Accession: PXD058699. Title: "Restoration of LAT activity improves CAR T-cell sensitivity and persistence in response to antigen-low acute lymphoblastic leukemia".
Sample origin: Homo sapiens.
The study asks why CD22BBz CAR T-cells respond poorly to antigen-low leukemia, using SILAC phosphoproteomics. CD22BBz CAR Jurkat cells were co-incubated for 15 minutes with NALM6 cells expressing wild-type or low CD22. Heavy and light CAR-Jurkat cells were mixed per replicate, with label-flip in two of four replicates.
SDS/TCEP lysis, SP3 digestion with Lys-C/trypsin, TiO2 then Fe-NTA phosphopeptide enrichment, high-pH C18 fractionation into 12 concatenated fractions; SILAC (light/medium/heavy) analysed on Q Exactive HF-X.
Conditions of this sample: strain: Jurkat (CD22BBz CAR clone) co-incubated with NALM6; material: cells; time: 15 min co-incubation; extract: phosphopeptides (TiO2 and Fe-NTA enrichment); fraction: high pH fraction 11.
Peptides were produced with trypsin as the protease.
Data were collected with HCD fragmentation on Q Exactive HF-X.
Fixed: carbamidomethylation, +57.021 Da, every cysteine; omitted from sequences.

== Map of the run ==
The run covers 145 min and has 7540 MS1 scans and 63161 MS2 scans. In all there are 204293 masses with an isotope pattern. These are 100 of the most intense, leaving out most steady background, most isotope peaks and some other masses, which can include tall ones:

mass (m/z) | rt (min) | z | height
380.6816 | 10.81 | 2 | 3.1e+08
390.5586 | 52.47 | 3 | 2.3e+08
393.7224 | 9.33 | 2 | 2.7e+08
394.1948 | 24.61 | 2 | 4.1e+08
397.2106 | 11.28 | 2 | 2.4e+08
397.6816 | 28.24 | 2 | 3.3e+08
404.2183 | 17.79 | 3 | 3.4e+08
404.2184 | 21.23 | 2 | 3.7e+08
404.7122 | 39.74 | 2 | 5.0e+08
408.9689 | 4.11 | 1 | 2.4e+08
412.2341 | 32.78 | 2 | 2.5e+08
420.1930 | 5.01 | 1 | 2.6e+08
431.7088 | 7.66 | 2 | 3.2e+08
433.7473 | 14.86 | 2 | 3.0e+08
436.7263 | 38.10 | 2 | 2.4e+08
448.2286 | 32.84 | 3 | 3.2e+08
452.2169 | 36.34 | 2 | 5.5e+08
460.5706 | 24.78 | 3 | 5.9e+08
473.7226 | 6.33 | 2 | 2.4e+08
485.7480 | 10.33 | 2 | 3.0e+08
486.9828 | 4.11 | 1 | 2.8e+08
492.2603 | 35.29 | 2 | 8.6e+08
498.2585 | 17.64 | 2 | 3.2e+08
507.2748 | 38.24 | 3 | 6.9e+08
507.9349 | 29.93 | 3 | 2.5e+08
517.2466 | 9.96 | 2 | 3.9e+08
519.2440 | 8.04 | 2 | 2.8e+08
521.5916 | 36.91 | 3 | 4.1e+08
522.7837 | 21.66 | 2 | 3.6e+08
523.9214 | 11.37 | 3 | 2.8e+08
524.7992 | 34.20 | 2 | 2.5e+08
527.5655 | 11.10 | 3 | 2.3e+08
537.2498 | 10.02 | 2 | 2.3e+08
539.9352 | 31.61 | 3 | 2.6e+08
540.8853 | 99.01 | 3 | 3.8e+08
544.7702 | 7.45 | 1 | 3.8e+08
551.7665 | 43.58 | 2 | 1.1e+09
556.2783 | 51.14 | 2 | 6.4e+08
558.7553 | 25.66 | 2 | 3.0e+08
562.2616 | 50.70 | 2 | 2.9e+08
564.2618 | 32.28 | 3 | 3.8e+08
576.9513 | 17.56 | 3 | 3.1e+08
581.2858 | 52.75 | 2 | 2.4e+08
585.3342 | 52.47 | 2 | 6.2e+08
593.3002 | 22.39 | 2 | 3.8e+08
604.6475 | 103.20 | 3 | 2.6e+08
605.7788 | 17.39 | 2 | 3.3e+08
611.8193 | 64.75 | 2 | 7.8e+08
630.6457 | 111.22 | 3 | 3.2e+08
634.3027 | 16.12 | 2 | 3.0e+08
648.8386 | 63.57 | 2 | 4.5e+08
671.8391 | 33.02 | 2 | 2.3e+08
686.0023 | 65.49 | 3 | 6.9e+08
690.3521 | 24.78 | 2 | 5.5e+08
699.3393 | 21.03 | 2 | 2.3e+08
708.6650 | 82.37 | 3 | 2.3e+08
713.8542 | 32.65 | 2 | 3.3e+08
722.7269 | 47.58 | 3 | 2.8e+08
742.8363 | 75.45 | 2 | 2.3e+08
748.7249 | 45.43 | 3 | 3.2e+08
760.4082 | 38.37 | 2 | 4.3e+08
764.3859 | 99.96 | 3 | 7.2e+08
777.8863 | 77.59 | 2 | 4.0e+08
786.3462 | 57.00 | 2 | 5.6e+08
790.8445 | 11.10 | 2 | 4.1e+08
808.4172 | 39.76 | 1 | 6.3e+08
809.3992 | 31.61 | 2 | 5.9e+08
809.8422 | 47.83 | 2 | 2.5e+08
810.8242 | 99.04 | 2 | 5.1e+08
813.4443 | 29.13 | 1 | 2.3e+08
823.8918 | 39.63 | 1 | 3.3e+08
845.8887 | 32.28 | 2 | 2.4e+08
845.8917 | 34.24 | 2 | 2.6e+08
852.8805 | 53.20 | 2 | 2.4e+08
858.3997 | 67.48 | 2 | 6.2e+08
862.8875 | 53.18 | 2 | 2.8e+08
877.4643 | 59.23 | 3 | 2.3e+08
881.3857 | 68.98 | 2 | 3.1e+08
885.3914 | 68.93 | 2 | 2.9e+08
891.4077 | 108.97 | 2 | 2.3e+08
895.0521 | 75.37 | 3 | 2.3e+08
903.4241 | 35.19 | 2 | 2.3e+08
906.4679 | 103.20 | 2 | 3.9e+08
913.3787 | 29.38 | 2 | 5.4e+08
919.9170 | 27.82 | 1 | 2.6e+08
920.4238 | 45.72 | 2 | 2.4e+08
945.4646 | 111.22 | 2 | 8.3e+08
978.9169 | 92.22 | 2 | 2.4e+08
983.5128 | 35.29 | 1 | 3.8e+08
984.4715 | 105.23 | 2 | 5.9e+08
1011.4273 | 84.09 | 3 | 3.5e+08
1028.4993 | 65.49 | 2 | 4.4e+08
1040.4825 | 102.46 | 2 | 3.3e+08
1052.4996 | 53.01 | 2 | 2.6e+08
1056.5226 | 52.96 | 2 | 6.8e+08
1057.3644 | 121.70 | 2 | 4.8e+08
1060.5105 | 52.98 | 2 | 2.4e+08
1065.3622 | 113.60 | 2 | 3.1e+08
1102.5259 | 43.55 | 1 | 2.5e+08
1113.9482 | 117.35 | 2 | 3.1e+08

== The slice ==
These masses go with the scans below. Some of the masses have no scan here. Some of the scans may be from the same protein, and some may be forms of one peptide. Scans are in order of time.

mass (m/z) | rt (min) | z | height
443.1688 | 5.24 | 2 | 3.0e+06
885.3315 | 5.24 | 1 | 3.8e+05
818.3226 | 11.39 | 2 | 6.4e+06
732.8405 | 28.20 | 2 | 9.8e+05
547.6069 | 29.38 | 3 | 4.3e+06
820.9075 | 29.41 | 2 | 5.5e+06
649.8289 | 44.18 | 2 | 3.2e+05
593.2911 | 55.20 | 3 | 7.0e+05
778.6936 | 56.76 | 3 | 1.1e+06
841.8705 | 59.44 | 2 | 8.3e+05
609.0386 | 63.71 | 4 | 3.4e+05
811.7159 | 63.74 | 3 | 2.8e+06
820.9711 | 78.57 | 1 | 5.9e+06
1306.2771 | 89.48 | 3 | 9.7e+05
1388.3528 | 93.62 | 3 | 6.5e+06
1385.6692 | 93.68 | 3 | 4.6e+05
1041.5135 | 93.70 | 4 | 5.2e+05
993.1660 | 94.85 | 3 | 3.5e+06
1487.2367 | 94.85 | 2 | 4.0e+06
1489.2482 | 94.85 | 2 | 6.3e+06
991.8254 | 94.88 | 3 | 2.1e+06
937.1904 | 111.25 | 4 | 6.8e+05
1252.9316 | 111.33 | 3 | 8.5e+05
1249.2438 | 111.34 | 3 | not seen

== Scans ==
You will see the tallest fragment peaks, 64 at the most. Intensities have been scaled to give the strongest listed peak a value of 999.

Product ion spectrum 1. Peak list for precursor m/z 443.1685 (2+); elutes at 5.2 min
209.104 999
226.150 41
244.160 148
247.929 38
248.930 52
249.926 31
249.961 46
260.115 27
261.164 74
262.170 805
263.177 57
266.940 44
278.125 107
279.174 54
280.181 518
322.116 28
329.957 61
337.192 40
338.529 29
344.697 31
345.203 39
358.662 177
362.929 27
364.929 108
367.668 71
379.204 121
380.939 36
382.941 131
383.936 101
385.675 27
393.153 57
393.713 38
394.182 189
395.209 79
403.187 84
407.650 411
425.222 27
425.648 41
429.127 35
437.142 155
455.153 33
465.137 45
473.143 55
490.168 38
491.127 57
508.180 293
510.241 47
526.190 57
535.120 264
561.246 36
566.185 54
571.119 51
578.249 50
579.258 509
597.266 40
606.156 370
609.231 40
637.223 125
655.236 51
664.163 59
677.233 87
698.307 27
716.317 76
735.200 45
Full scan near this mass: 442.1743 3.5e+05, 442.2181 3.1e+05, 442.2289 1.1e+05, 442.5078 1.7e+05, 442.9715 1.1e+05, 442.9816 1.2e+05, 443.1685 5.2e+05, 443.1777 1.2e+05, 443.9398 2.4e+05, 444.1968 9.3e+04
ID: AHS(+79.97)DDEK(+4.03) (confident, 99%)
Annotated peaks: b2 = 209.104 | y2-H2O = 262.170 | b3-H3PO4 = 278.125 | y2 = 280.181 | y6-H3PO4^2 = 358.662 | b4-H3PO4 = 393.153 | precursor-H3PO4^2 = 394.182 | y3 = 395.209 | y6^2 = 407.650 | b4 = 491.127 | b5-H3PO4 = 508.180 | y4 = 510.241 | int. HS(+79.97)DD = 535.120 | y5-H3PO4 = 579.258 | b5 = 606.156 | b6-H3PO4 = 637.223 | y5 = 677.233 | y6-H3PO4 = 716.317 | b6 = 735.200

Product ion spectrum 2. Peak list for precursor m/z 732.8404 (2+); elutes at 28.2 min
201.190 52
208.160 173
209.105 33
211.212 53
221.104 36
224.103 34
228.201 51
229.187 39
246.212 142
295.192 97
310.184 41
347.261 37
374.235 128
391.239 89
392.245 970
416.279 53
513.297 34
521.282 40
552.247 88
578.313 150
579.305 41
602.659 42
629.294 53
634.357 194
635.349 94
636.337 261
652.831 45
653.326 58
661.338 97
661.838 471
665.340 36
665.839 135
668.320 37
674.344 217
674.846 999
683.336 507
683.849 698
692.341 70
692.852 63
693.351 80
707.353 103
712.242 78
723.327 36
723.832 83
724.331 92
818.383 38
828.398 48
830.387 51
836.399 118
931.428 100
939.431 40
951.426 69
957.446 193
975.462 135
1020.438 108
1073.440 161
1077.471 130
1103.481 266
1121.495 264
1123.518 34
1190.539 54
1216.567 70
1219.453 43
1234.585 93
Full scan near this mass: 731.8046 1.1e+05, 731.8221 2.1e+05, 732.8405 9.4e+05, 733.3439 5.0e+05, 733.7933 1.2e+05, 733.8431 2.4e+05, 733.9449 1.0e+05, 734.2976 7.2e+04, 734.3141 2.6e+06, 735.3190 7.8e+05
ID: K(+4.03)LTS(+79.97)DEEGEPSGK(+4.03) (confident, 98%)
Annotated peaks: y2 = 208.160 | b2-H2O = 228.201 | b2-NH3 = 229.187 | b2 = 246.212 | y3 = 295.192 | b3 = 347.261 | y4-H2O = 374.235 | y4 = 392.245 | b4-H3PO4 = 416.279 | y5 = 521.282 | y6 = 578.313 | b5 = 629.294 | precursor-H3PO4^2 = 683.849 | y7 = 707.353 | precursor-H2O^2 = 723.832 | precursor-NH3^2 = 724.331 | y8-H2O = 818.383 | y8 = 836.399 | y9 = 951.426 | b9-H3PO4 = 975.462 | y10-H3PO4 = 1020.438 | b9 = 1073.440 | y11-H3PO4 = 1121.495 | b12-H3PO4 = 1216.567 | y12-H3PO4 = 1234.585

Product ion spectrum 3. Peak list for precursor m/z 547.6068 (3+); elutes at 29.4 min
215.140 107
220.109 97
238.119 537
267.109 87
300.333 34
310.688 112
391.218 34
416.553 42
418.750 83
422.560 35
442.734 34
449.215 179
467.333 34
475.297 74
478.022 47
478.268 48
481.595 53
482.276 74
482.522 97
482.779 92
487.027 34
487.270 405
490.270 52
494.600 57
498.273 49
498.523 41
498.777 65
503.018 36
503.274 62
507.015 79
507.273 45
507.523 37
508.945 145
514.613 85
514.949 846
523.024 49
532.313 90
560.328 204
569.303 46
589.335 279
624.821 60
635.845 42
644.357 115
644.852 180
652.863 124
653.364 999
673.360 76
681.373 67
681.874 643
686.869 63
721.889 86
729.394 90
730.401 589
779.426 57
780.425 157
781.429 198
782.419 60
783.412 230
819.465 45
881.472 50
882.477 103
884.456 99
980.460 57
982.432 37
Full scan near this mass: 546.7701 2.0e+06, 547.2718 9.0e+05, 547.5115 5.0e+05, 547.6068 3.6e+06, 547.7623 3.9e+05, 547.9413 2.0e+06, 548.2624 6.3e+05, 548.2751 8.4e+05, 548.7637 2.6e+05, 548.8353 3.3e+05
ID: T(+79.97)PGQNNLNR(+6.02)PGPQR(+6.02) (confident, 99%)
Annotated peaks: b3-H3PO4 = 238.119 | y7^2 = 418.750 | y13^3 = 487.270 | precursor-H3PO4^3 = 514.949 | y9^2 = 532.313 | y5 = 560.328 | b11-H3PO4^2 = 569.303 | y10^2 = 589.335 | y11-NH3^2 = 644.852 | y11^2 = 653.364 | y12-NH3^2 = 673.360 | y12^2 = 681.874 | y13-NH3^2 = 721.889 | y13^2 = 730.401 | y7-NH3 = 819.465

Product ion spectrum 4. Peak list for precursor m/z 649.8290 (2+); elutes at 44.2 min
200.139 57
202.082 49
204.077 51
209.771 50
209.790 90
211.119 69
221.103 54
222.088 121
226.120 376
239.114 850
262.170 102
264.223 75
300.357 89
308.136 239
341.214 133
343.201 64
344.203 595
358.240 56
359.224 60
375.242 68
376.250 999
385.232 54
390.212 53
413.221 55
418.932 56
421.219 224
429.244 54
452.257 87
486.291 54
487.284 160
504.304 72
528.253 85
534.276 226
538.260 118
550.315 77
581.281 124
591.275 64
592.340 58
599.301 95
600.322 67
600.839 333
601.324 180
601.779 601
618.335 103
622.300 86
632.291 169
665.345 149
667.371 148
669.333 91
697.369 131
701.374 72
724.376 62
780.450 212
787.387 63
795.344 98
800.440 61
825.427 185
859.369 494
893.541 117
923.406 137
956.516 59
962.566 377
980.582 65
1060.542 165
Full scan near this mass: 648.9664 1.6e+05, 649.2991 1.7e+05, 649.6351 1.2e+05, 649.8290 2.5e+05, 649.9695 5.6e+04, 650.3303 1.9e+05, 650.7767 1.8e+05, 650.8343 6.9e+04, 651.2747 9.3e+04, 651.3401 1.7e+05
ID: THS(+79.97)LLYQPQK(+4.03) (confident, 99%)
Annotated peaks: a2 = 211.119 | b2-H2O = 221.103 | int. QP = 226.120 | b2 = 239.114 | y2-NH3 = 262.170 | b3-H3PO4 = 308.136 | y3-H2O = 358.240 | y3-NH3 = 359.224 | y3 = 376.250 | b7-H3PO4^2 = 413.221 | b4-H3PO4 = 421.219 | y4-NH3 = 487.284 | y4 = 504.304 | y9-H3PO4^2 = 550.315 | y9^2 = 599.301 | precursor-H3PO4^2 = 600.839 | b5 = 632.291 | y5 = 667.371 | b6-H3PO4 = 697.369 | y6 = 780.450 | b6 = 795.344 | b7-H3PO4 = 825.427 | y7 = 893.541 | b7 = 923.406 | y8-H3PO4 = 962.566 | y8 = 1060.542

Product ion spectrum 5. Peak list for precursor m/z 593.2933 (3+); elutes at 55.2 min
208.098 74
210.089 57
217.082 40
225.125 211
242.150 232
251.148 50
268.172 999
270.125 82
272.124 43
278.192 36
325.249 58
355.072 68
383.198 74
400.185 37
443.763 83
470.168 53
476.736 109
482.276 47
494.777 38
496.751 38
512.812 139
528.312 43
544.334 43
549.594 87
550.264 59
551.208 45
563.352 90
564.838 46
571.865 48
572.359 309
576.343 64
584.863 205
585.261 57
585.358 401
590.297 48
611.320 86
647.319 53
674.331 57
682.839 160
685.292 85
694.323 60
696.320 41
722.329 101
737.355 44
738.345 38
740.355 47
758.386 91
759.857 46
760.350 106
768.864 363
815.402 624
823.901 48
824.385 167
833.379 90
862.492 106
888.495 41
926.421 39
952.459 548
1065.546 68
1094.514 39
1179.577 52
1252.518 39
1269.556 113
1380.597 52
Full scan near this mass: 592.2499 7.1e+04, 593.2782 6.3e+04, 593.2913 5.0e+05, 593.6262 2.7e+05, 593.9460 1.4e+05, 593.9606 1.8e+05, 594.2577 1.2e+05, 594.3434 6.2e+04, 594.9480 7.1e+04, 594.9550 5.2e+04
ID: LQGDANNLHGFEVDSR(+6.02) (confident, 99%)
Annotated peaks: b2-NH3 = 225.125 | b2 = 242.150 | y2-NH3 = 251.148 | y2 = 268.172 | y3 = 383.198 | y8^2 = 476.736 | y10^2 = 590.297 | y11^2 = 647.319 | y12-NH3^2 = 674.331 | y12^2 = 682.839 | y13^2 = 740.355 | y6 = 758.386 | y14-H2O^2 = 759.857 | y14-NH3^2 = 760.350 | y14^2 = 768.864 | y7 = 815.402 | y15-NH3^2 = 824.385 | y8 = 952.459 | y9 = 1065.546 | y10 = 1179.577

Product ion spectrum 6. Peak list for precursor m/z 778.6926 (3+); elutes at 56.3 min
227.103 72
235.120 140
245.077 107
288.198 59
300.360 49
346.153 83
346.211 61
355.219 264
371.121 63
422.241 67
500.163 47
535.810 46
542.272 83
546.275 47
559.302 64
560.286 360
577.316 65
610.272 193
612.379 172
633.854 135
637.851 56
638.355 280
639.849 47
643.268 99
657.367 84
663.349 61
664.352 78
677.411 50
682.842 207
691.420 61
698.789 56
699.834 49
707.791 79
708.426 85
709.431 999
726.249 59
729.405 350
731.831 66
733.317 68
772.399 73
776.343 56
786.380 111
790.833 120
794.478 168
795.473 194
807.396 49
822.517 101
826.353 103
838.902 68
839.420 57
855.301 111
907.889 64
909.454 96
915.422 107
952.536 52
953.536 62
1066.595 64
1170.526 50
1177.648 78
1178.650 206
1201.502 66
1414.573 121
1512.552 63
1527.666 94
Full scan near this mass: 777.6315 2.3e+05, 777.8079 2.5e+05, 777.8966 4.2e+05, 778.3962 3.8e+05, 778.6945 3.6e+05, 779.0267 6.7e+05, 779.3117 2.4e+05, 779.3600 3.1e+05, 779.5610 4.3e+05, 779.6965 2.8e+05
ID: HPEPVPEEGS(+79.97)EDELPPQVHK(+4.03) (confident, 99%)
Annotated peaks: int. PE = 227.103 | b2 = 235.120 | int. ED = 245.077 | y2 = 288.198 | b3-H2O = 346.153 | y6^2 = 355.219 | int. PPQV = 422.241 | b5-H2O = 542.272 | int. PPQVH = 559.302 | b5 = 560.286 | y5 = 612.379 | b12-H3PO4^2 = 643.268 | b13-H3PO4^2 = 707.791 | y6 = 709.431 | b7 = 786.380 | y7 = 822.517 | b8 = 915.422 | y9 = 1066.595 | b13-H3PO4 = 1414.573 | b13 = 1512.552 | b14-H3PO4 = 1527.666

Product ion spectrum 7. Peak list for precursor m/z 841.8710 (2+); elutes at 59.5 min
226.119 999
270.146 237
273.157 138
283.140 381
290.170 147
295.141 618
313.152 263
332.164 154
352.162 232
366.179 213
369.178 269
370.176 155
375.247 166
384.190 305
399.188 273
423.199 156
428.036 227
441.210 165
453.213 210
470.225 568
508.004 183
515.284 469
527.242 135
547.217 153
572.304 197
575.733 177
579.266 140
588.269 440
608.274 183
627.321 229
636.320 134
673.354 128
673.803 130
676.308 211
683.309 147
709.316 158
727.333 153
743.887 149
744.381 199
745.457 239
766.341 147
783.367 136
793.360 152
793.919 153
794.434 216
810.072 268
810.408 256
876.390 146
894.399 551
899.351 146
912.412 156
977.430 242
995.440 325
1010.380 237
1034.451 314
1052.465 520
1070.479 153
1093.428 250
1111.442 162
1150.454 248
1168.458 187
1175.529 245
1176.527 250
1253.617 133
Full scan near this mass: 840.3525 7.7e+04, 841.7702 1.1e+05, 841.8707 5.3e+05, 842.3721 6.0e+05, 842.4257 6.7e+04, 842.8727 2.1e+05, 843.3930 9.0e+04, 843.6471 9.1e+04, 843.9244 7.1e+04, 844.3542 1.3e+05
ID: TPAEASS(+79.97)TGQTGPQSAL (likely, 65%); or TPAEAS(+79.97)STGQTGPQSAL (unlikely, 25%); or TPAEASST(+79.97)GQTGPQSAL (unlikely, 10%)
Annotated peaks for the first candidate: b3 = 270.146 | int. GPQ = 283.140 | y3 = 290.170 | int. PQS-H2O = 295.141 | int. PQS = 313.152 | int. PAEA = 369.178 | int. GPQS = 370.176 | int. QTGP = 384.190 | b4 = 399.188 | b5 = 470.225 | y5 = 515.284 | y6 = 572.304 | y7 = 673.354 | b8-H3PO4 = 727.333 | b10-H3PO4 = 912.412 | b10 = 1010.380 | b12-H3PO4 = 1070.479 | b11-H2O = 1093.428 | b11 = 1111.442 | b12-H2O = 1150.454 | b12 = 1168.458

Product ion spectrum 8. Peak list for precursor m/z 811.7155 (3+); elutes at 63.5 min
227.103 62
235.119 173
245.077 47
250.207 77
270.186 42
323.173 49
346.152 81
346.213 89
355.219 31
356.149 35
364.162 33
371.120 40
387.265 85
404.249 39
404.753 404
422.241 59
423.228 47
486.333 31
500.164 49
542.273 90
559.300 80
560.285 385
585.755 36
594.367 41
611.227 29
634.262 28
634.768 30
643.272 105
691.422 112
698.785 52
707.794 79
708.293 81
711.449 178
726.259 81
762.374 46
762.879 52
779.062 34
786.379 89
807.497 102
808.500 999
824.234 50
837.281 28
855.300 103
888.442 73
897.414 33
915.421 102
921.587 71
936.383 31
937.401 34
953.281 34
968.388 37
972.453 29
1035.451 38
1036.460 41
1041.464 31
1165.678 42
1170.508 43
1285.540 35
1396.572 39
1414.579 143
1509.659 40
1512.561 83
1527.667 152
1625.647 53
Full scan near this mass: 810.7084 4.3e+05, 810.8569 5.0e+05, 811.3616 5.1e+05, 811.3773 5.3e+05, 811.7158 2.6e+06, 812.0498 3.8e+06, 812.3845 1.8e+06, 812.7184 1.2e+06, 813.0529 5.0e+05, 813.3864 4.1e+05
Against scan 6, the neutral mass is about 99.07 Da heavier. The peaks in common include that scan's b2, b5, b7, b8 and b13. Moved by the same mass, divided by the ion's charge: that scan's y2 to 387.265 (y3 here), y5 to 711.449 (y6 here), y6 to 808.500 (y7 here), y6^2 to 404.753 (y7^2 here), y7 to 921.587 (y8 here).
ID: HPEPVPEEGS(+79.97)EDELPPQVHK(+4.03)V (confident, 99%)
Annotated peaks: int. PE = 227.103 | b2 = 235.119 | int. ED = 245.077 | y2 = 250.207 | int. HK(+4.03) = 270.186 | int. PPQ = 323.173 | b3-H2O = 346.152 | int. PEE = 356.149 | b3 = 364.162 | y3 = 387.265 | y7^2 = 404.753 | int. PPQV = 422.241 | int. PEPV = 423.228 | y4 = 486.333 | b5-H2O = 542.273 | int. PPQVH = 559.300 | b5 = 560.285 | b11-H3PO4^2 = 585.755 | int. PQVHK(+4.03) = 594.367 | b12-H3PO4^2 = 643.272 | int. PPQVHK(+4.03) = 691.422 | b13-H3PO4^2 = 707.794 | b13-H3PO4^2 M+1 = 708.293 | y6 = 711.449 | precursor-H3PO4^3 = 779.062 | b7 = 786.379 | y7 = 808.500 | y16-H3PO4^2 = 888.442 | b8-H2O = 897.414 | b8 = 915.421 | y8 = 921.587 | b9 = 972.453 | b10-H3PO4 = 1041.464 | b11-H3PO4 = 1170.508 | b12-H3PO4 = 1285.540 | b13-H3PO4 = 1414.579 | b13 = 1512.561 | b14-H3PO4 = 1527.667 | b14 = 1625.647

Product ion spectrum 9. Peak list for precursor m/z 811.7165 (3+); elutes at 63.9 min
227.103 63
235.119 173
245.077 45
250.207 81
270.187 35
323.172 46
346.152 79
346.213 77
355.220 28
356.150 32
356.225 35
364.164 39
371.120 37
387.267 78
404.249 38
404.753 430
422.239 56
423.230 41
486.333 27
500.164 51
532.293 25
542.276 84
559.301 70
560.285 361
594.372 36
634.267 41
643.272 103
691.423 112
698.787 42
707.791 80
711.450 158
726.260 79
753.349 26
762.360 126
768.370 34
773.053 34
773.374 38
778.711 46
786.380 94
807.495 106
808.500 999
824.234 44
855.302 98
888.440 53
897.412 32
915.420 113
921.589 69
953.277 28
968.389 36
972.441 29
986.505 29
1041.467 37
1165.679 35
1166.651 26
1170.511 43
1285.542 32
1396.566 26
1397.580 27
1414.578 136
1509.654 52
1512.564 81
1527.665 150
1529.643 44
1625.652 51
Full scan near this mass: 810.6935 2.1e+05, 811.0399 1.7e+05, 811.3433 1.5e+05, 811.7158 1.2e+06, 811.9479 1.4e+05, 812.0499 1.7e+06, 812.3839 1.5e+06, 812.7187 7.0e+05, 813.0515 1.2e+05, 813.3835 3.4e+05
The same precursor as scan 8 and at about the same time. The peaks in common include scan 8's b14, y2, y3, y4, y6, y7, y7^2 and y8.
ID: HPEPVPEEGS(+79.97)EDELPPQVHK(+4.03)V (confident, 99%)
Annotated peaks: int. PE = 227.103 | b2 = 235.119 | int. ED = 245.077 | y2 = 250.207 | int. HK(+4.03) = 270.187 | int. PPQ = 323.172 | b3-H2O = 346.152 | y6^2 = 356.225 | b3 = 364.164 | y3 = 387.267 | y7^2 = 404.753 | int. PPQV = 422.239 | y4 = 486.333 | a5 = 532.293 | b5-H2O = 542.276 | int. PPQVH = 559.301 | b5 = 560.285 | int. PQVHK(+4.03) = 594.372 | b12-H3PO4^2 = 643.272 | int. PPQVHK(+4.03) = 691.423 | b13-H3PO4^2 = 707.791 | y6 = 711.450 | b7-H2O = 768.370 | b7 = 786.380 | y7 = 808.500 | y16-H3PO4^2 = 888.440 | b8-H2O = 897.412 | b8 = 915.420 | y8 = 921.589 | b9 = 972.441 | y18-H3PO4^2 = 986.505 | b10-H3PO4 = 1041.467 | b11-H3PO4 = 1170.511 | b12-H3PO4 = 1285.542 | b13-H3PO4 = 1414.578 | b13 = 1512.564 | b14-H3PO4 = 1527.665 | b14 = 1625.652

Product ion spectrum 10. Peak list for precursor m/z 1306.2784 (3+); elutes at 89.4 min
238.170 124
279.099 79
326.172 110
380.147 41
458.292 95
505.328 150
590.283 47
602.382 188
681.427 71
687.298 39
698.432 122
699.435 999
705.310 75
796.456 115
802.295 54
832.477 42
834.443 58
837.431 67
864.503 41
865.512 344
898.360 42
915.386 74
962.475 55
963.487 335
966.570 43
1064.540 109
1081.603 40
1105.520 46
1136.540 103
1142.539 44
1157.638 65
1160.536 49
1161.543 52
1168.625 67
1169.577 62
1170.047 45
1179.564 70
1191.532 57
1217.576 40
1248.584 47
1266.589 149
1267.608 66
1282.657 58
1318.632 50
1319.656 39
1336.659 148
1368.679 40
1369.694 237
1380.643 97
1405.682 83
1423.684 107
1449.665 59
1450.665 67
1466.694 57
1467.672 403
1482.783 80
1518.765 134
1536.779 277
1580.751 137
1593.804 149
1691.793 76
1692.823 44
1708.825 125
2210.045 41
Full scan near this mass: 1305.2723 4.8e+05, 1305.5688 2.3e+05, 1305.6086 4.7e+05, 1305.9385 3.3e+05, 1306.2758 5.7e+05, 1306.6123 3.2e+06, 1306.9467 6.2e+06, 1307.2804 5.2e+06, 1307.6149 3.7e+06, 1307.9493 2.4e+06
ID: YDTPIDK(+4.03)PSDSLSIGNGDNSQQISNSDTPS(+79.97)PPPGLSK(+4.03) (confident, 98%)
Annotated peaks: y2 = 238.170 | b2 = 279.099 | int. PID = 326.172 | b3 = 380.147 | int. PIDK(+4.03) = 458.292 | y5 = 505.328 | b5 = 590.283 | y6 = 602.382 | y7-H2O = 681.427 | b6-H2O = 687.298 | y7 = 699.435 | b6 = 705.310 | b7 = 837.431 | y9-H3PO4 = 865.512 | y9 = 963.487 | y10 = 1064.540 | b10 = 1136.540 | b22-NH3^2 = 1160.536 | y11-H2O = 1161.543 | y12-H3PO4 = 1168.625 | y11 = 1179.564 | y12-H2O = 1248.584 | y12 = 1266.589 | y13-H3PO4 = 1282.657 | b12 = 1336.659 | y14-H3PO4 = 1369.694 | y13 = 1380.643 | b13-H2O = 1405.682 | b13 = 1423.684 | y14-H2O = 1449.665 | y14-H2O M+1 = 1450.665 | y14 = 1467.672 | y15-H3PO4 = 1482.783 | b14-H2O = 1518.765 | b14 = 1536.779 | y15 = 1580.751 | b15 = 1593.804 | y16-NH3 = 1691.793 | y16 = 1708.825

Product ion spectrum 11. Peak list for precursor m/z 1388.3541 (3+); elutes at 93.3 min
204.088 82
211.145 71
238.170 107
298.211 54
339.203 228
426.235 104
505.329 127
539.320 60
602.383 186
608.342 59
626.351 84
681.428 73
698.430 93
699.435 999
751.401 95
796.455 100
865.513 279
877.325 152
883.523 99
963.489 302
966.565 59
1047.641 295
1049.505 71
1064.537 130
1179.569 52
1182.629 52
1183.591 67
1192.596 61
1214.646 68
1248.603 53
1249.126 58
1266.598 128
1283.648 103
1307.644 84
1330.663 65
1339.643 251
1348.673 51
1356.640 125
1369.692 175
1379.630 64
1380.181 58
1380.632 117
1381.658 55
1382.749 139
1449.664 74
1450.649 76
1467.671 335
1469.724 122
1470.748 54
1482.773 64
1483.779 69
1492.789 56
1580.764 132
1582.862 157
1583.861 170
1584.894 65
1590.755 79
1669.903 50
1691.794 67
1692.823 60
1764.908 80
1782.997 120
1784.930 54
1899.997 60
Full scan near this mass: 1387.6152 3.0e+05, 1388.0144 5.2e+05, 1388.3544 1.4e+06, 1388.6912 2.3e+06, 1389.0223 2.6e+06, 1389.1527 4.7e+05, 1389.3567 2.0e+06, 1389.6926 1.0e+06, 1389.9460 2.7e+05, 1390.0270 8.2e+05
ID: VTPLQSPIDK(+4.03)PSDSLSIGNGDNSQQISNSDTPS(+79.97)PPPGLSK(+4.03) (likely, 80%); or VTPLQSPIDK(+4.03)PSDSLSIGNGDNSQQISNSDT(+79.97)PSPPPGLSK(+4.03) (unlikely, 10%)
Annotated peaks for the first candidate: int. PL = 211.145 | y2 = 238.170 | int. PLQ = 339.203 | int. PLQS = 426.235 | y5 = 505.329 | b5 = 539.320 | y6 = 602.383 | b6-H2O = 608.342 | b6 = 626.351 | y7-H2O = 681.428 | y7 = 699.435 | y9-H3PO4 = 865.513 | y9 = 963.489 | y10-H3PO4 = 966.565 | y10 = 1064.537 | y11 = 1179.569 | y12 = 1266.598 | b25-NH3^2 = 1283.648 | y14-H3PO4 = 1369.692 | y13 = 1380.632 | b13 = 1382.749 | y14-H2O = 1449.664 | y14-NH3 = 1450.649 | y14 = 1467.671 | y15-H3PO4 = 1482.773 | y15-H3PO4 M+1 = 1483.779 | y15 = 1580.764 | b15 = 1582.862 | b15 M+1 = 1583.861 | b16 = 1669.903 | y16-NH3 = 1691.794 | b17 = 1782.997

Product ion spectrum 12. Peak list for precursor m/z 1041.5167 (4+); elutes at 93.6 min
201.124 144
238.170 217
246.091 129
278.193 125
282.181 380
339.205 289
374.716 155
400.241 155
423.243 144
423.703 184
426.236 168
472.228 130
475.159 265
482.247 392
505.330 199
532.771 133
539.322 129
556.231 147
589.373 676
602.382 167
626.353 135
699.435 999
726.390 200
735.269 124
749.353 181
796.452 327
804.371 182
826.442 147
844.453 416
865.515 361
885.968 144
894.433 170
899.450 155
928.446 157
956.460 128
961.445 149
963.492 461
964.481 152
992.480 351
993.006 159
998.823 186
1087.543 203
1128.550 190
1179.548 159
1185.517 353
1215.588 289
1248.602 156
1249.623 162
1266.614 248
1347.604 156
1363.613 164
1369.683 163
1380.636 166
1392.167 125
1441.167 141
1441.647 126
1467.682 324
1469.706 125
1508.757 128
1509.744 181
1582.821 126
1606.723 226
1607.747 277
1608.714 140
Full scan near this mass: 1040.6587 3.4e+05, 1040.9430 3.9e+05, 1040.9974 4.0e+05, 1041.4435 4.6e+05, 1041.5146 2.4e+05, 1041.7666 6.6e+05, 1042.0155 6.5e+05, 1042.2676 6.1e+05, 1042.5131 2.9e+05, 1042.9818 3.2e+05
ID: VTPLQSPIDK(+4.03)PSDSLSIGNGDNSQQISNSDTPS(+79.97)PPPGLSK(+4.03) (probable, 90%)
Annotated peaks: b2 = 201.124 | y2 = 238.170 | int. PLQ = 339.205 | int. PLQS = 426.236 | y9^2 = 482.247 | y5 = 505.330 | y10^2 = 532.771 | b5 = 539.322 | y6 = 602.382 | b6 = 626.353 | y7 = 699.435 | b14-H2O^2 = 726.390 | b16-H2O^2 = 826.442 | y9-H3PO4 = 865.515 | y9 = 963.492 | y13-NH3 = 1363.613 | y14-H3PO4 = 1369.683 | y13 = 1380.636 | y14 = 1467.682

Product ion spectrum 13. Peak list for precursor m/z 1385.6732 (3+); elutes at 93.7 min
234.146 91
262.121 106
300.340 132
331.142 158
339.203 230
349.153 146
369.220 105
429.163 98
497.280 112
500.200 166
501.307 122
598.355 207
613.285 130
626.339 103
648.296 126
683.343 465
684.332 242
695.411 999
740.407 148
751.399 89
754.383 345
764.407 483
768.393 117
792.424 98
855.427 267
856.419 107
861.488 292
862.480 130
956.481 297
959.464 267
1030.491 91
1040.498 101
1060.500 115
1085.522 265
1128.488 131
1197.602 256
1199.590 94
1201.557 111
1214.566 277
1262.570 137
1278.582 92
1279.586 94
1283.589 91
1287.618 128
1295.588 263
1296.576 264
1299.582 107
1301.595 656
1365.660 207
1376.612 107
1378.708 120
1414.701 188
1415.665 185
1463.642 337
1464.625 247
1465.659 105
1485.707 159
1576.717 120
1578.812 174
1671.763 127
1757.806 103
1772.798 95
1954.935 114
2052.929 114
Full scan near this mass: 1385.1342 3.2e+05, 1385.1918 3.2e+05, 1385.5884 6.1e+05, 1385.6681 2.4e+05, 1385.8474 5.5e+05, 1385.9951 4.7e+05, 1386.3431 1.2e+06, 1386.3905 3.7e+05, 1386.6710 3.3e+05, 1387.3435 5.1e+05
ID: VTPLQSPIDKPSDSLSIGNGDNSQQISNSDTPS(+79.97)PPPGLSK (probable, 90%)
Annotated peaks: y2 = 234.146 | y7-H2O^2 = 339.203 | y5 = 501.307 | y6 = 598.355 | b6 = 626.339 | y14-H3PO4^2 = 683.343 | y7 = 695.411 | y9-H3PO4 = 861.488 | y9 = 959.464 | y10 = 1060.500 | y12 = 1262.570 | y14-H3PO4 = 1365.660 | y13 = 1376.612 | b13 = 1378.708 | y14 = 1463.642 | y15 = 1576.717 | b15 = 1578.812

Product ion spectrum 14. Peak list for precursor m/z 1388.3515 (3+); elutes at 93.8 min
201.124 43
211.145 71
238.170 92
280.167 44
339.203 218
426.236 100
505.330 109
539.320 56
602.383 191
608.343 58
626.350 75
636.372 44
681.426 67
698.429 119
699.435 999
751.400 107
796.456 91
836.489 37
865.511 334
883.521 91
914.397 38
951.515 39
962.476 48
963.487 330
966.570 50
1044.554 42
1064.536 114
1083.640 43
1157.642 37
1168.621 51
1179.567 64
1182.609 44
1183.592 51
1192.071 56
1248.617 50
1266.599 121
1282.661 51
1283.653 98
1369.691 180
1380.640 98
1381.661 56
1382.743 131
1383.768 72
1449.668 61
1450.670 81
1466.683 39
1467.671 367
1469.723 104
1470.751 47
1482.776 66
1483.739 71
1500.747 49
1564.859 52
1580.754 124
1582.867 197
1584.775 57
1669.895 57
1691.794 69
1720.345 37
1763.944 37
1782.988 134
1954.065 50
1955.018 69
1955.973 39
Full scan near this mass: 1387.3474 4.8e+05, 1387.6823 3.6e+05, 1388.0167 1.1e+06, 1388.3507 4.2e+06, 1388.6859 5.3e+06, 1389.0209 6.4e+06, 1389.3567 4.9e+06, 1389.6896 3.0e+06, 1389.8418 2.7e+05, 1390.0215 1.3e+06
Same neutral mass as scan 12, in a different charge state and at about the same time. Shared peaks include scan 12's b6, y2, y5, y6, y7, y9, y13 and y14.
ID: VTPLQSPIDK(+4.03)PSDSLSIGNGDNSQQISNSDTPS(+79.97)PPPGLSK(+4.03) (probable, 85%); or VTPLQSPIDK(+4.03)PSDSLSIGNGDNSQQISNSDT(+79.97)PSPPPGLSK(+4.03) (unlikely, 15%)
Annotated peaks for the first candidate: b2 = 201.124 | int. PL = 211.145 | y2 = 238.170 | b3-H2O = 280.167 | int. PLQ = 339.203 | int. PLQS = 426.236 | y5 = 505.330 | b5 = 539.320 | y6 = 602.383 | b6-H2O = 608.343 | b6 = 626.350 | int. PLQSPI = 636.372 | y7-H2O = 681.426 | y7 = 699.435 | b8 = 836.489 | y9-H3PO4 = 865.511 | b9 = 951.515 | y9 = 963.487 | y10 = 1064.536 | b10 = 1083.640 | y12-H3PO4 = 1168.621 | y11 = 1179.567 | y12 = 1266.599 | y13-H3PO4 = 1282.661 | y14-H3PO4 = 1369.691 | y13 = 1380.640 | b13 = 1382.743 | y14-H2O = 1449.668 | y14-H2O M+1 = 1450.670 | y14 = 1467.671 | y15-H3PO4 = 1482.776 | b29-H2O^2 = 1483.739 | b15-H2O = 1564.859 | y15 = 1580.754 | b15 = 1582.867 | b16 = 1669.895 | y16-NH3 = 1691.794 | b17 = 1782.988 | b19 = 1954.065

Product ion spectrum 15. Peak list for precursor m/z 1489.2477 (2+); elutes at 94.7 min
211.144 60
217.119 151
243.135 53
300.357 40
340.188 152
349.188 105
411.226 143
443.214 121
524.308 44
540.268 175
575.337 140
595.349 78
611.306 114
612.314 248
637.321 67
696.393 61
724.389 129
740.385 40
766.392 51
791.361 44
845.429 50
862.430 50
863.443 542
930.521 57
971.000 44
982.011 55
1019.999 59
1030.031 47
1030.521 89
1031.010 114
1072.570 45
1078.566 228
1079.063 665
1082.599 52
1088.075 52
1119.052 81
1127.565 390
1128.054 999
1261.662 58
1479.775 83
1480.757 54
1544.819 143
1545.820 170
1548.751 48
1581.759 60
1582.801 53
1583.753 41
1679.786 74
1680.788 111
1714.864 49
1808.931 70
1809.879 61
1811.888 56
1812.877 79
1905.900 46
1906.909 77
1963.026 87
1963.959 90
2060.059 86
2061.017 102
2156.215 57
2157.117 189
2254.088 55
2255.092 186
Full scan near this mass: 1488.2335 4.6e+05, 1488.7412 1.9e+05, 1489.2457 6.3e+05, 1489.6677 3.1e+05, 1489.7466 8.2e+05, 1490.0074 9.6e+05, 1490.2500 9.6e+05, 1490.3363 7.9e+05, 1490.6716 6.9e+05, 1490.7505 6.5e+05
ID: ALPLEAEPPPGPPS(+79.97)PSVTTEGQAVK(+4.03)PEPT (probable, 85%); or something else (unlikely, 15%)
Annotated peaks: y2 = 217.119 | int. PLE = 340.188 | int. PPPG = 349.188 | int. PLEA = 411.226 | y4 = 443.214 | b5 = 524.308 | int. PLEAE = 540.268 | y5 = 575.337 | b6 = 595.349 | int. PLEAEP = 637.321 | a7 = 696.393 | b7 = 724.389 | y9 = 930.521 | y21-H3PO4^2 = 1030.031 | b11 = 1072.570 | y22-H3PO4^2 = 1078.566 | y22-NH3^2 = 1119.052 | y22^2 = 1127.565 | y12 = 1261.662 | y15 = 1544.819 | y15 M+1 = 1545.820 | y18 = 1905.900 | y18 M+1 = 1906.909 | y22 = 2254.088

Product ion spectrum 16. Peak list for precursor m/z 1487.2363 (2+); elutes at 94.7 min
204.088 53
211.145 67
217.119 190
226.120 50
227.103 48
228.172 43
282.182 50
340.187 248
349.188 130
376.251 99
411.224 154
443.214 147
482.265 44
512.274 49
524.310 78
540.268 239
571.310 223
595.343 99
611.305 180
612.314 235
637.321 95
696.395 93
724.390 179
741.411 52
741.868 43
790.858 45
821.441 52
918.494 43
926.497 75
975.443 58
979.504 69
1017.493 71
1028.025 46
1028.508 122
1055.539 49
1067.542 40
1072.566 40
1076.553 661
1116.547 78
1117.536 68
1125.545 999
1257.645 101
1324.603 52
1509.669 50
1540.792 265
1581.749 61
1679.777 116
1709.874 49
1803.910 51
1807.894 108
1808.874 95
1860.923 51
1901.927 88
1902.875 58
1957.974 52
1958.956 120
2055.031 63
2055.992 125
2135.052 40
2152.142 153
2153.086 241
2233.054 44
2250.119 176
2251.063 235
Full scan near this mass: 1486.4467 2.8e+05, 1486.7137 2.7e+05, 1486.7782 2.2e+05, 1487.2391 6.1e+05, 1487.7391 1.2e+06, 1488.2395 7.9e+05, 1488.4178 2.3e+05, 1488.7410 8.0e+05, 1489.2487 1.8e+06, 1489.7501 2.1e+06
Against scan 15, this peptide measures about 4.02 Da lighter. Shared peaks include scan 15's b5, b6, b7, b11, y2 and y4. Moved by the same mass, divided by the ion's charge: that scan's y5 to 571.310, y9 to 926.497, y12 to 1257.645, y15 to 1540.792, y22^2 to 1125.545.
ID: ALPLEAEPPPGPPS(+79.97)PSVTTEGQAVKPEPT (confident, 98%)
Annotated peaks: int. LP = 211.145 | y2 = 217.119 | int. EP = 227.103 | int. VK = 228.172 | b3 = 282.182 | int. PLE = 340.187 | int. PPPG = 349.188 | int. PLEA = 411.224 | y4 = 443.214 | b5 = 524.310 | int. PLEAE = 540.268 | y5 = 571.310 | b6 = 595.343 | int. PLEAEP = 637.321 | a7 = 696.395 | b7 = 724.390 | y7 = 741.411 | b8 = 821.441 | b9 = 918.494 | y9 = 926.497 | y20-H3PO4^2 = 979.504 | y21-H3PO4^2 = 1028.025 | y10 = 1055.539 | b11 = 1072.566 | y22-H3PO4^2 = 1076.553 | y22-H2O^2 = 1116.547 | y22^2 = 1125.545 | y12 = 1257.645 | y15 = 1540.792 | y18-H3PO4 = 1803.910 | y19-H3PO4 = 1860.923 | y20-H3PO4 = 1957.974 | y21-H3PO4 = 2055.031 | y20 = 2055.992 | b22-H3PO4 = 2135.052 | b22 = 2233.054

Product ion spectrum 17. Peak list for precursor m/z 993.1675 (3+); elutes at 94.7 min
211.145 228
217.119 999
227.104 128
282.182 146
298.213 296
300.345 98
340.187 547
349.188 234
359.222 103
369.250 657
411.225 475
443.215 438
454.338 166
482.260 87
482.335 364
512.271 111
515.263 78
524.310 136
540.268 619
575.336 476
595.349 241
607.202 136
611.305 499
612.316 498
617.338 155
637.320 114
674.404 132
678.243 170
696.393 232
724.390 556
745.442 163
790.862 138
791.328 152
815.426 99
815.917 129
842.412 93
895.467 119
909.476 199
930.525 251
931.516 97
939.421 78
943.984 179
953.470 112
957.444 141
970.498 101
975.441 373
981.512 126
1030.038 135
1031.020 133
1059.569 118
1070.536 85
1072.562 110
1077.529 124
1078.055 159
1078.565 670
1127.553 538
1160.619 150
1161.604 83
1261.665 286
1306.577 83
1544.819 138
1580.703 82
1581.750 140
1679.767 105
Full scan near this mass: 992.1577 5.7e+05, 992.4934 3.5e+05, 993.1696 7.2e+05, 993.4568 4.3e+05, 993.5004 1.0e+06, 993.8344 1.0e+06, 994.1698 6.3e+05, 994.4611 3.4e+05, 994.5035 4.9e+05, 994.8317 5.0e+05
Same neutral mass as scan 15, in a different charge state and at about the same time. The peaks in common include that scan's b11, y2, y4, y5, y9, y12, y15 and y22^2.
ID: ALPLEAEPPPGPPS(+79.97)PSVTTEGQAVK(+4.03)PEPT (probable, 95%)
Annotated peaks: y2 = 217.119 | b3 = 282.182 | int. PLE = 340.187 | int. PPPG = 349.188 | int. K(+4.03)PE = 359.222 | int. PLEA = 411.225 | y4 = 443.215 | b5 = 524.310 | int. PLEAE = 540.268 | y5 = 575.336 | b6 = 595.349 | int. PLEAEP = 637.320 | y6 = 674.404 | a7 = 696.393 | b7 = 724.390 | y7 = 745.442 | y9 = 930.525 | y18^2 = 953.470 | y20-H3PO4^2 = 981.512 | y21-H3PO4^2 = 1030.038 | y10 = 1059.569 | b11 = 1072.562 | y22-H3PO4^2 = 1078.565 | y22^2 = 1127.553 | y11 = 1160.619 | y12 = 1261.665 | y15 = 1544.819

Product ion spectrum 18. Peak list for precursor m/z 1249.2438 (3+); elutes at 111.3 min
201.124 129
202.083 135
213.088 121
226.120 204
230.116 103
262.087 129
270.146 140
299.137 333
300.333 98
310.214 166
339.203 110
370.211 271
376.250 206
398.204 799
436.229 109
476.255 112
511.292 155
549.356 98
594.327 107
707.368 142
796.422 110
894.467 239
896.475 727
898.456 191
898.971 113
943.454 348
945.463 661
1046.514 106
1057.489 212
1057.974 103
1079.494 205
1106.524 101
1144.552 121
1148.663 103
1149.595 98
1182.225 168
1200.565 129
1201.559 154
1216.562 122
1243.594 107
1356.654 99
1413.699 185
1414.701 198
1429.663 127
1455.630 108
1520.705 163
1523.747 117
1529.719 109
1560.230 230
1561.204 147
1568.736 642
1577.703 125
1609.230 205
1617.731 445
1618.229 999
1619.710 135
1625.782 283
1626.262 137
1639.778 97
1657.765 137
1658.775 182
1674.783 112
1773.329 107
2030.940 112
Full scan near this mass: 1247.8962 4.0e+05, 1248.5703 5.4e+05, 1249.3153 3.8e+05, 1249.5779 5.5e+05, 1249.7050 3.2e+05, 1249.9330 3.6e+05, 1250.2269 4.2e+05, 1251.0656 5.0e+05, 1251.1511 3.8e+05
ID: SNPVIPIS(+79.97)SSN(+0.98)HSARSPFEGAVTESQSLFSDNFR (probable, 90%)
Annotated peaks: b2 = 202.083 | b3 = 299.137 | int. PVI = 310.214 | a4 = 370.211 | b4 = 398.204 | y3 = 436.229 | int. QSLF = 476.255 | b5 = 511.292 | y7 = 898.456 | y32^3 = 1182.225 | y10 = 1200.565 | y10 M+1 = 1201.559 | y22^2 = 1216.562 | y26^2 = 1429.663 | b14-NH3 = 1455.630 | y28-H3PO4^2 = 1520.705 | y13 = 1529.719 | y28-NH3^2 = 1561.204 | y29-H2O^2 = 1609.230 | y29^2 = 1618.229 | y30-H3PO4^2 = 1625.782 | y15-H2O = 1639.778 | y15 = 1657.765 | y15 M+1 = 1658.775 | y30^2 = 1674.783 | y18 = 2030.940

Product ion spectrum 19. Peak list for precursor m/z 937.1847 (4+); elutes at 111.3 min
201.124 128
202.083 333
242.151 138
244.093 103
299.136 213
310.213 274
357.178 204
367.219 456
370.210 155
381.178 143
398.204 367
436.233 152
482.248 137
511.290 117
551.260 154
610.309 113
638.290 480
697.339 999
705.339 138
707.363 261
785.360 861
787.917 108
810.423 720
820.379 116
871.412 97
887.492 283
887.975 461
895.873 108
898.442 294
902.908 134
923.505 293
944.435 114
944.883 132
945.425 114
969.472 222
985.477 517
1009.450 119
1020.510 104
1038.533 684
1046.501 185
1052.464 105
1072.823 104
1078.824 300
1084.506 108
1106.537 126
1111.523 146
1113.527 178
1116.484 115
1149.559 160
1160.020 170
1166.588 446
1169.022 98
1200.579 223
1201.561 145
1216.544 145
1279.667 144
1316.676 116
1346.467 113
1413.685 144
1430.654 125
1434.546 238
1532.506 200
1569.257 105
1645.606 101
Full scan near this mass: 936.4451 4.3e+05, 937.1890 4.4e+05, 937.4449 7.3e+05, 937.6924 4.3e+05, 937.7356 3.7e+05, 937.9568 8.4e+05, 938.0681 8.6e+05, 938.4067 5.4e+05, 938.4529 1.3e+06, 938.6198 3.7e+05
Same neutral mass as scan 18, at another charge and at about the same time. A modification may sit on another residue here, which would move the fragments between the two sites. Recurring here: that scan's b2, b3, b4, b5, y3, y7 and y10.
ID: SNPVIPISSSN(+0.98)HSARS(+79.97)PFEGAVTESQSLFSDNFR (likely, 80%); or something else (unlikely, 20%)
Annotated peaks: b2 = 202.083 | b3 = 299.136 | int. PVI = 310.213 | int. EGAV = 357.178 | a4 = 370.210 | b4-NH3 = 381.178 | b4 = 398.204 | y3 = 436.233 | b5 = 511.290 | y4 = 551.260 | y5 = 638.290 | y6 = 785.360 | y7 = 898.442 | y8 = 985.477 | y9 = 1113.527 | y20-NH3^2 = 1169.022 | y10 = 1200.579 | y12 = 1430.654

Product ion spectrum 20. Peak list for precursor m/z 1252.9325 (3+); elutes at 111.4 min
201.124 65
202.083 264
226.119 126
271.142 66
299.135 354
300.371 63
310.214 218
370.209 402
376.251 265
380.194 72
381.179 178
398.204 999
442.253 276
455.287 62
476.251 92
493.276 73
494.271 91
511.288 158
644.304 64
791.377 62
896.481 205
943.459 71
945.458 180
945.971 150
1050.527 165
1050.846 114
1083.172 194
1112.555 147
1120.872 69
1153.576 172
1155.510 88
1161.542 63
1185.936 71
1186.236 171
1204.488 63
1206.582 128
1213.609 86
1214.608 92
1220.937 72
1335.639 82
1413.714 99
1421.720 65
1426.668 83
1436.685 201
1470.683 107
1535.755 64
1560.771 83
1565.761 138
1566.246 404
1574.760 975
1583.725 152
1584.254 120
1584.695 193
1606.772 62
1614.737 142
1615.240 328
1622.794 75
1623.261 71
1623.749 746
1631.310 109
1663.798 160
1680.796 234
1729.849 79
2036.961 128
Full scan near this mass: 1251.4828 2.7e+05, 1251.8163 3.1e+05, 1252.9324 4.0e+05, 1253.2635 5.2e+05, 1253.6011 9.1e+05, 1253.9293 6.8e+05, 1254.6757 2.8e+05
ID: SNPVIPISSSNHSAR(+6.02)S(+79.97)PFEGAVTESQSLFSDNFR(+6.02) (possible, 50%); or SNPVIPISSSNHS(+79.97)AR(+6.02)SPFEGAVTESQSLFSDNFR(+6.02) (unlikely, 15%); or SNPVIPIS(+79.97)SSNHSAR(+6.02)SPFEGAVTESQSLFSDNFR(+6.02) (unlikely, 10%); or SNPVIPISS(+79.97)SNHSAR(+6.02)SPFEGAVTESQSLFSDNFR(+6.02) (unlikely, 10%); or something else (unlikely, 15%)
Annotated peaks for the first candidate: int. IS = 201.124 | b2 = 202.083 | a3 = 271.142 | b3 = 299.135 | int. PVI = 310.214 | a4 = 370.209 | b4-H2O = 380.194 | b4-NH3 = 381.179 | b4 = 398.204 | y3 = 442.253 | int. QSLF = 476.251 | b5-H2O = 493.276 | b5-NH3 = 494.271 | b5 = 511.288 | y5 = 644.304 | y6 = 791.377 | y10 = 1206.582 | y22-H3PO4^2 = 1213.609 | y11 = 1335.639 | y12 = 1436.685 | y13 = 1535.755 | y28-H2O^2 = 1566.246 | y29-H3PO4^2 = 1574.760 | y14 = 1606.772 | y29-H2O^2 = 1614.737 | y29-NH3^2 = 1615.240 | y29^2 = 1623.749 | y30-H3PO4^2 = 1631.310 | y15 = 1663.798 | y31^2 = 1729.849 | y18 = 2036.961

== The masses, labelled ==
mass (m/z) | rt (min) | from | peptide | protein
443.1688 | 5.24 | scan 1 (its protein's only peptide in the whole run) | AHS(+79.97)DDEK(+4.03) | LEO1 (rests on one peptide)
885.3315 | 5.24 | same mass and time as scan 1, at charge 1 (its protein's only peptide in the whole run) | AHS(+79.97)DDEK(+4.03) | LEO1 (rests on one peptide)
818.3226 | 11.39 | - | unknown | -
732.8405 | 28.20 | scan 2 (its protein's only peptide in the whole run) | K(+4.03)LTS(+79.97)DEEGEPSGK(+4.03) | LEO1 (rests on one peptide)
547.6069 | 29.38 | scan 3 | T(+79.97)PGQNNLNR(+6.02)PGPQR(+6.02) | DTX1
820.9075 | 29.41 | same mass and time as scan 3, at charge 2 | T(+79.97)PGQNNLNR(+6.02)PGPQR(+6.02) | DTX1
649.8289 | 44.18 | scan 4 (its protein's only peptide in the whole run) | THS(+79.97)LLYQPQK(+4.03) | ADGRL2 (rests on one peptide)
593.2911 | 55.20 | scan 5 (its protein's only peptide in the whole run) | LQGDANNLHGFEVDSR(+6.02) | POLR2H (rests on one peptide)
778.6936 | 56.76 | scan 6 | HPEPVPEEGS(+79.97)EDELPPQVHK(+4.03) | ATG9A
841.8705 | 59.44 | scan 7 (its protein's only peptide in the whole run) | TPAEASS(+79.97)TGQTGPQSAL (site uncertain) | MRPS18B (rests on one peptide)
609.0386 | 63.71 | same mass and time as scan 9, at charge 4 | HPEPVPEEGS(+79.97)EDELPPQVHK(+4.03)V | ATG9A
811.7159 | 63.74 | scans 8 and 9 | HPEPVPEEGS(+79.97)EDELPPQVHK(+4.03)V | ATG9A
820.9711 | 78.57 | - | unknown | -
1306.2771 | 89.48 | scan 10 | YDTPIDK(+4.03)PSDSLSIGNGDNSQQISNSDTPS(+79.97)PPPGLSK(+4.03) | CNOT4
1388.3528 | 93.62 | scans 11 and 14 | VTPLQSPIDK(+4.03)PSDSLSIGNGDNSQQISNSDTPS(+79.97)PPPGLSK(+4.03) (site uncertain) | a variant or close relative of CNOT4
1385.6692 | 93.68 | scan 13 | VTPLQSPIDKPSDSLSIGNGDNSQQISNSDTPS(+79.97)PPPGLSK | a variant or close relative of CNOT4
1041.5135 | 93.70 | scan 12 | VTPLQSPIDK(+4.03)PSDSLSIGNGDNSQQISNSDTPS(+79.97)PPPGLSK(+4.03) | a variant or close relative of CNOT4
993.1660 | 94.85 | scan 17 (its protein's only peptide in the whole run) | ALPLEAEPPPGPPS(+79.97)PSVTTEGQAVK(+4.03)PEPT | ZNF276 (rests on one peptide)
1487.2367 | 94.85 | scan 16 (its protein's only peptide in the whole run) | ALPLEAEPPPGPPS(+79.97)PSVTTEGQAVKPEPT | ZNF276 (rests on one peptide)
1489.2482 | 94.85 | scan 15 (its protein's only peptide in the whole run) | ALPLEAEPPPGPPS(+79.97)PSVTTEGQAVK(+4.03)PEPT | ZNF276 (rests on one peptide)
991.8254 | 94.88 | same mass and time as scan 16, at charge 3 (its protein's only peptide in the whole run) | ALPLEAEPPPGPPS(+79.97)PSVTTEGQAVKPEPT | ZNF276 (rests on one peptide)
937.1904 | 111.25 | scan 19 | SNPVIPISSSN(+0.98)HSARS(+79.97)PFEGAVTESQSLFSDNFR (uncertain) | CNOT4, if the peptide is right
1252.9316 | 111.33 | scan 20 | SNPVIPISSSNHSAR(+6.02)S(+79.97)PFEGAVTESQSLFSDNFR(+6.02) (only a guess) | CNOT4, if the peptide is right
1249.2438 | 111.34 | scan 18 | SNPVIPIS(+79.97)SSN(+0.98)HSARSPFEGAVTESQSLFSDNFR | CNOT4

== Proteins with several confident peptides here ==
- Scans 1 and 2: 2 peptides of RNA polymerase-associated protein LEO1 (LEO1, Q8WVC0). These scans cover residues 138-144 and 627-639 of its 666 residues.
- Scans 6, 8 and 9: 2 peptides of Autophagy-related protein 9A (ATG9A, Q7Z3C6). These scans cover residues 819-839 of its 839 residues.
- Scans 10, 11, 12, 13, 14 and 18: 3 peptides of CCR4-NOT transcription complex subunit 4 (CNOT4, O95628) or of its close relatives. Scans 19 and 20 may belong here too.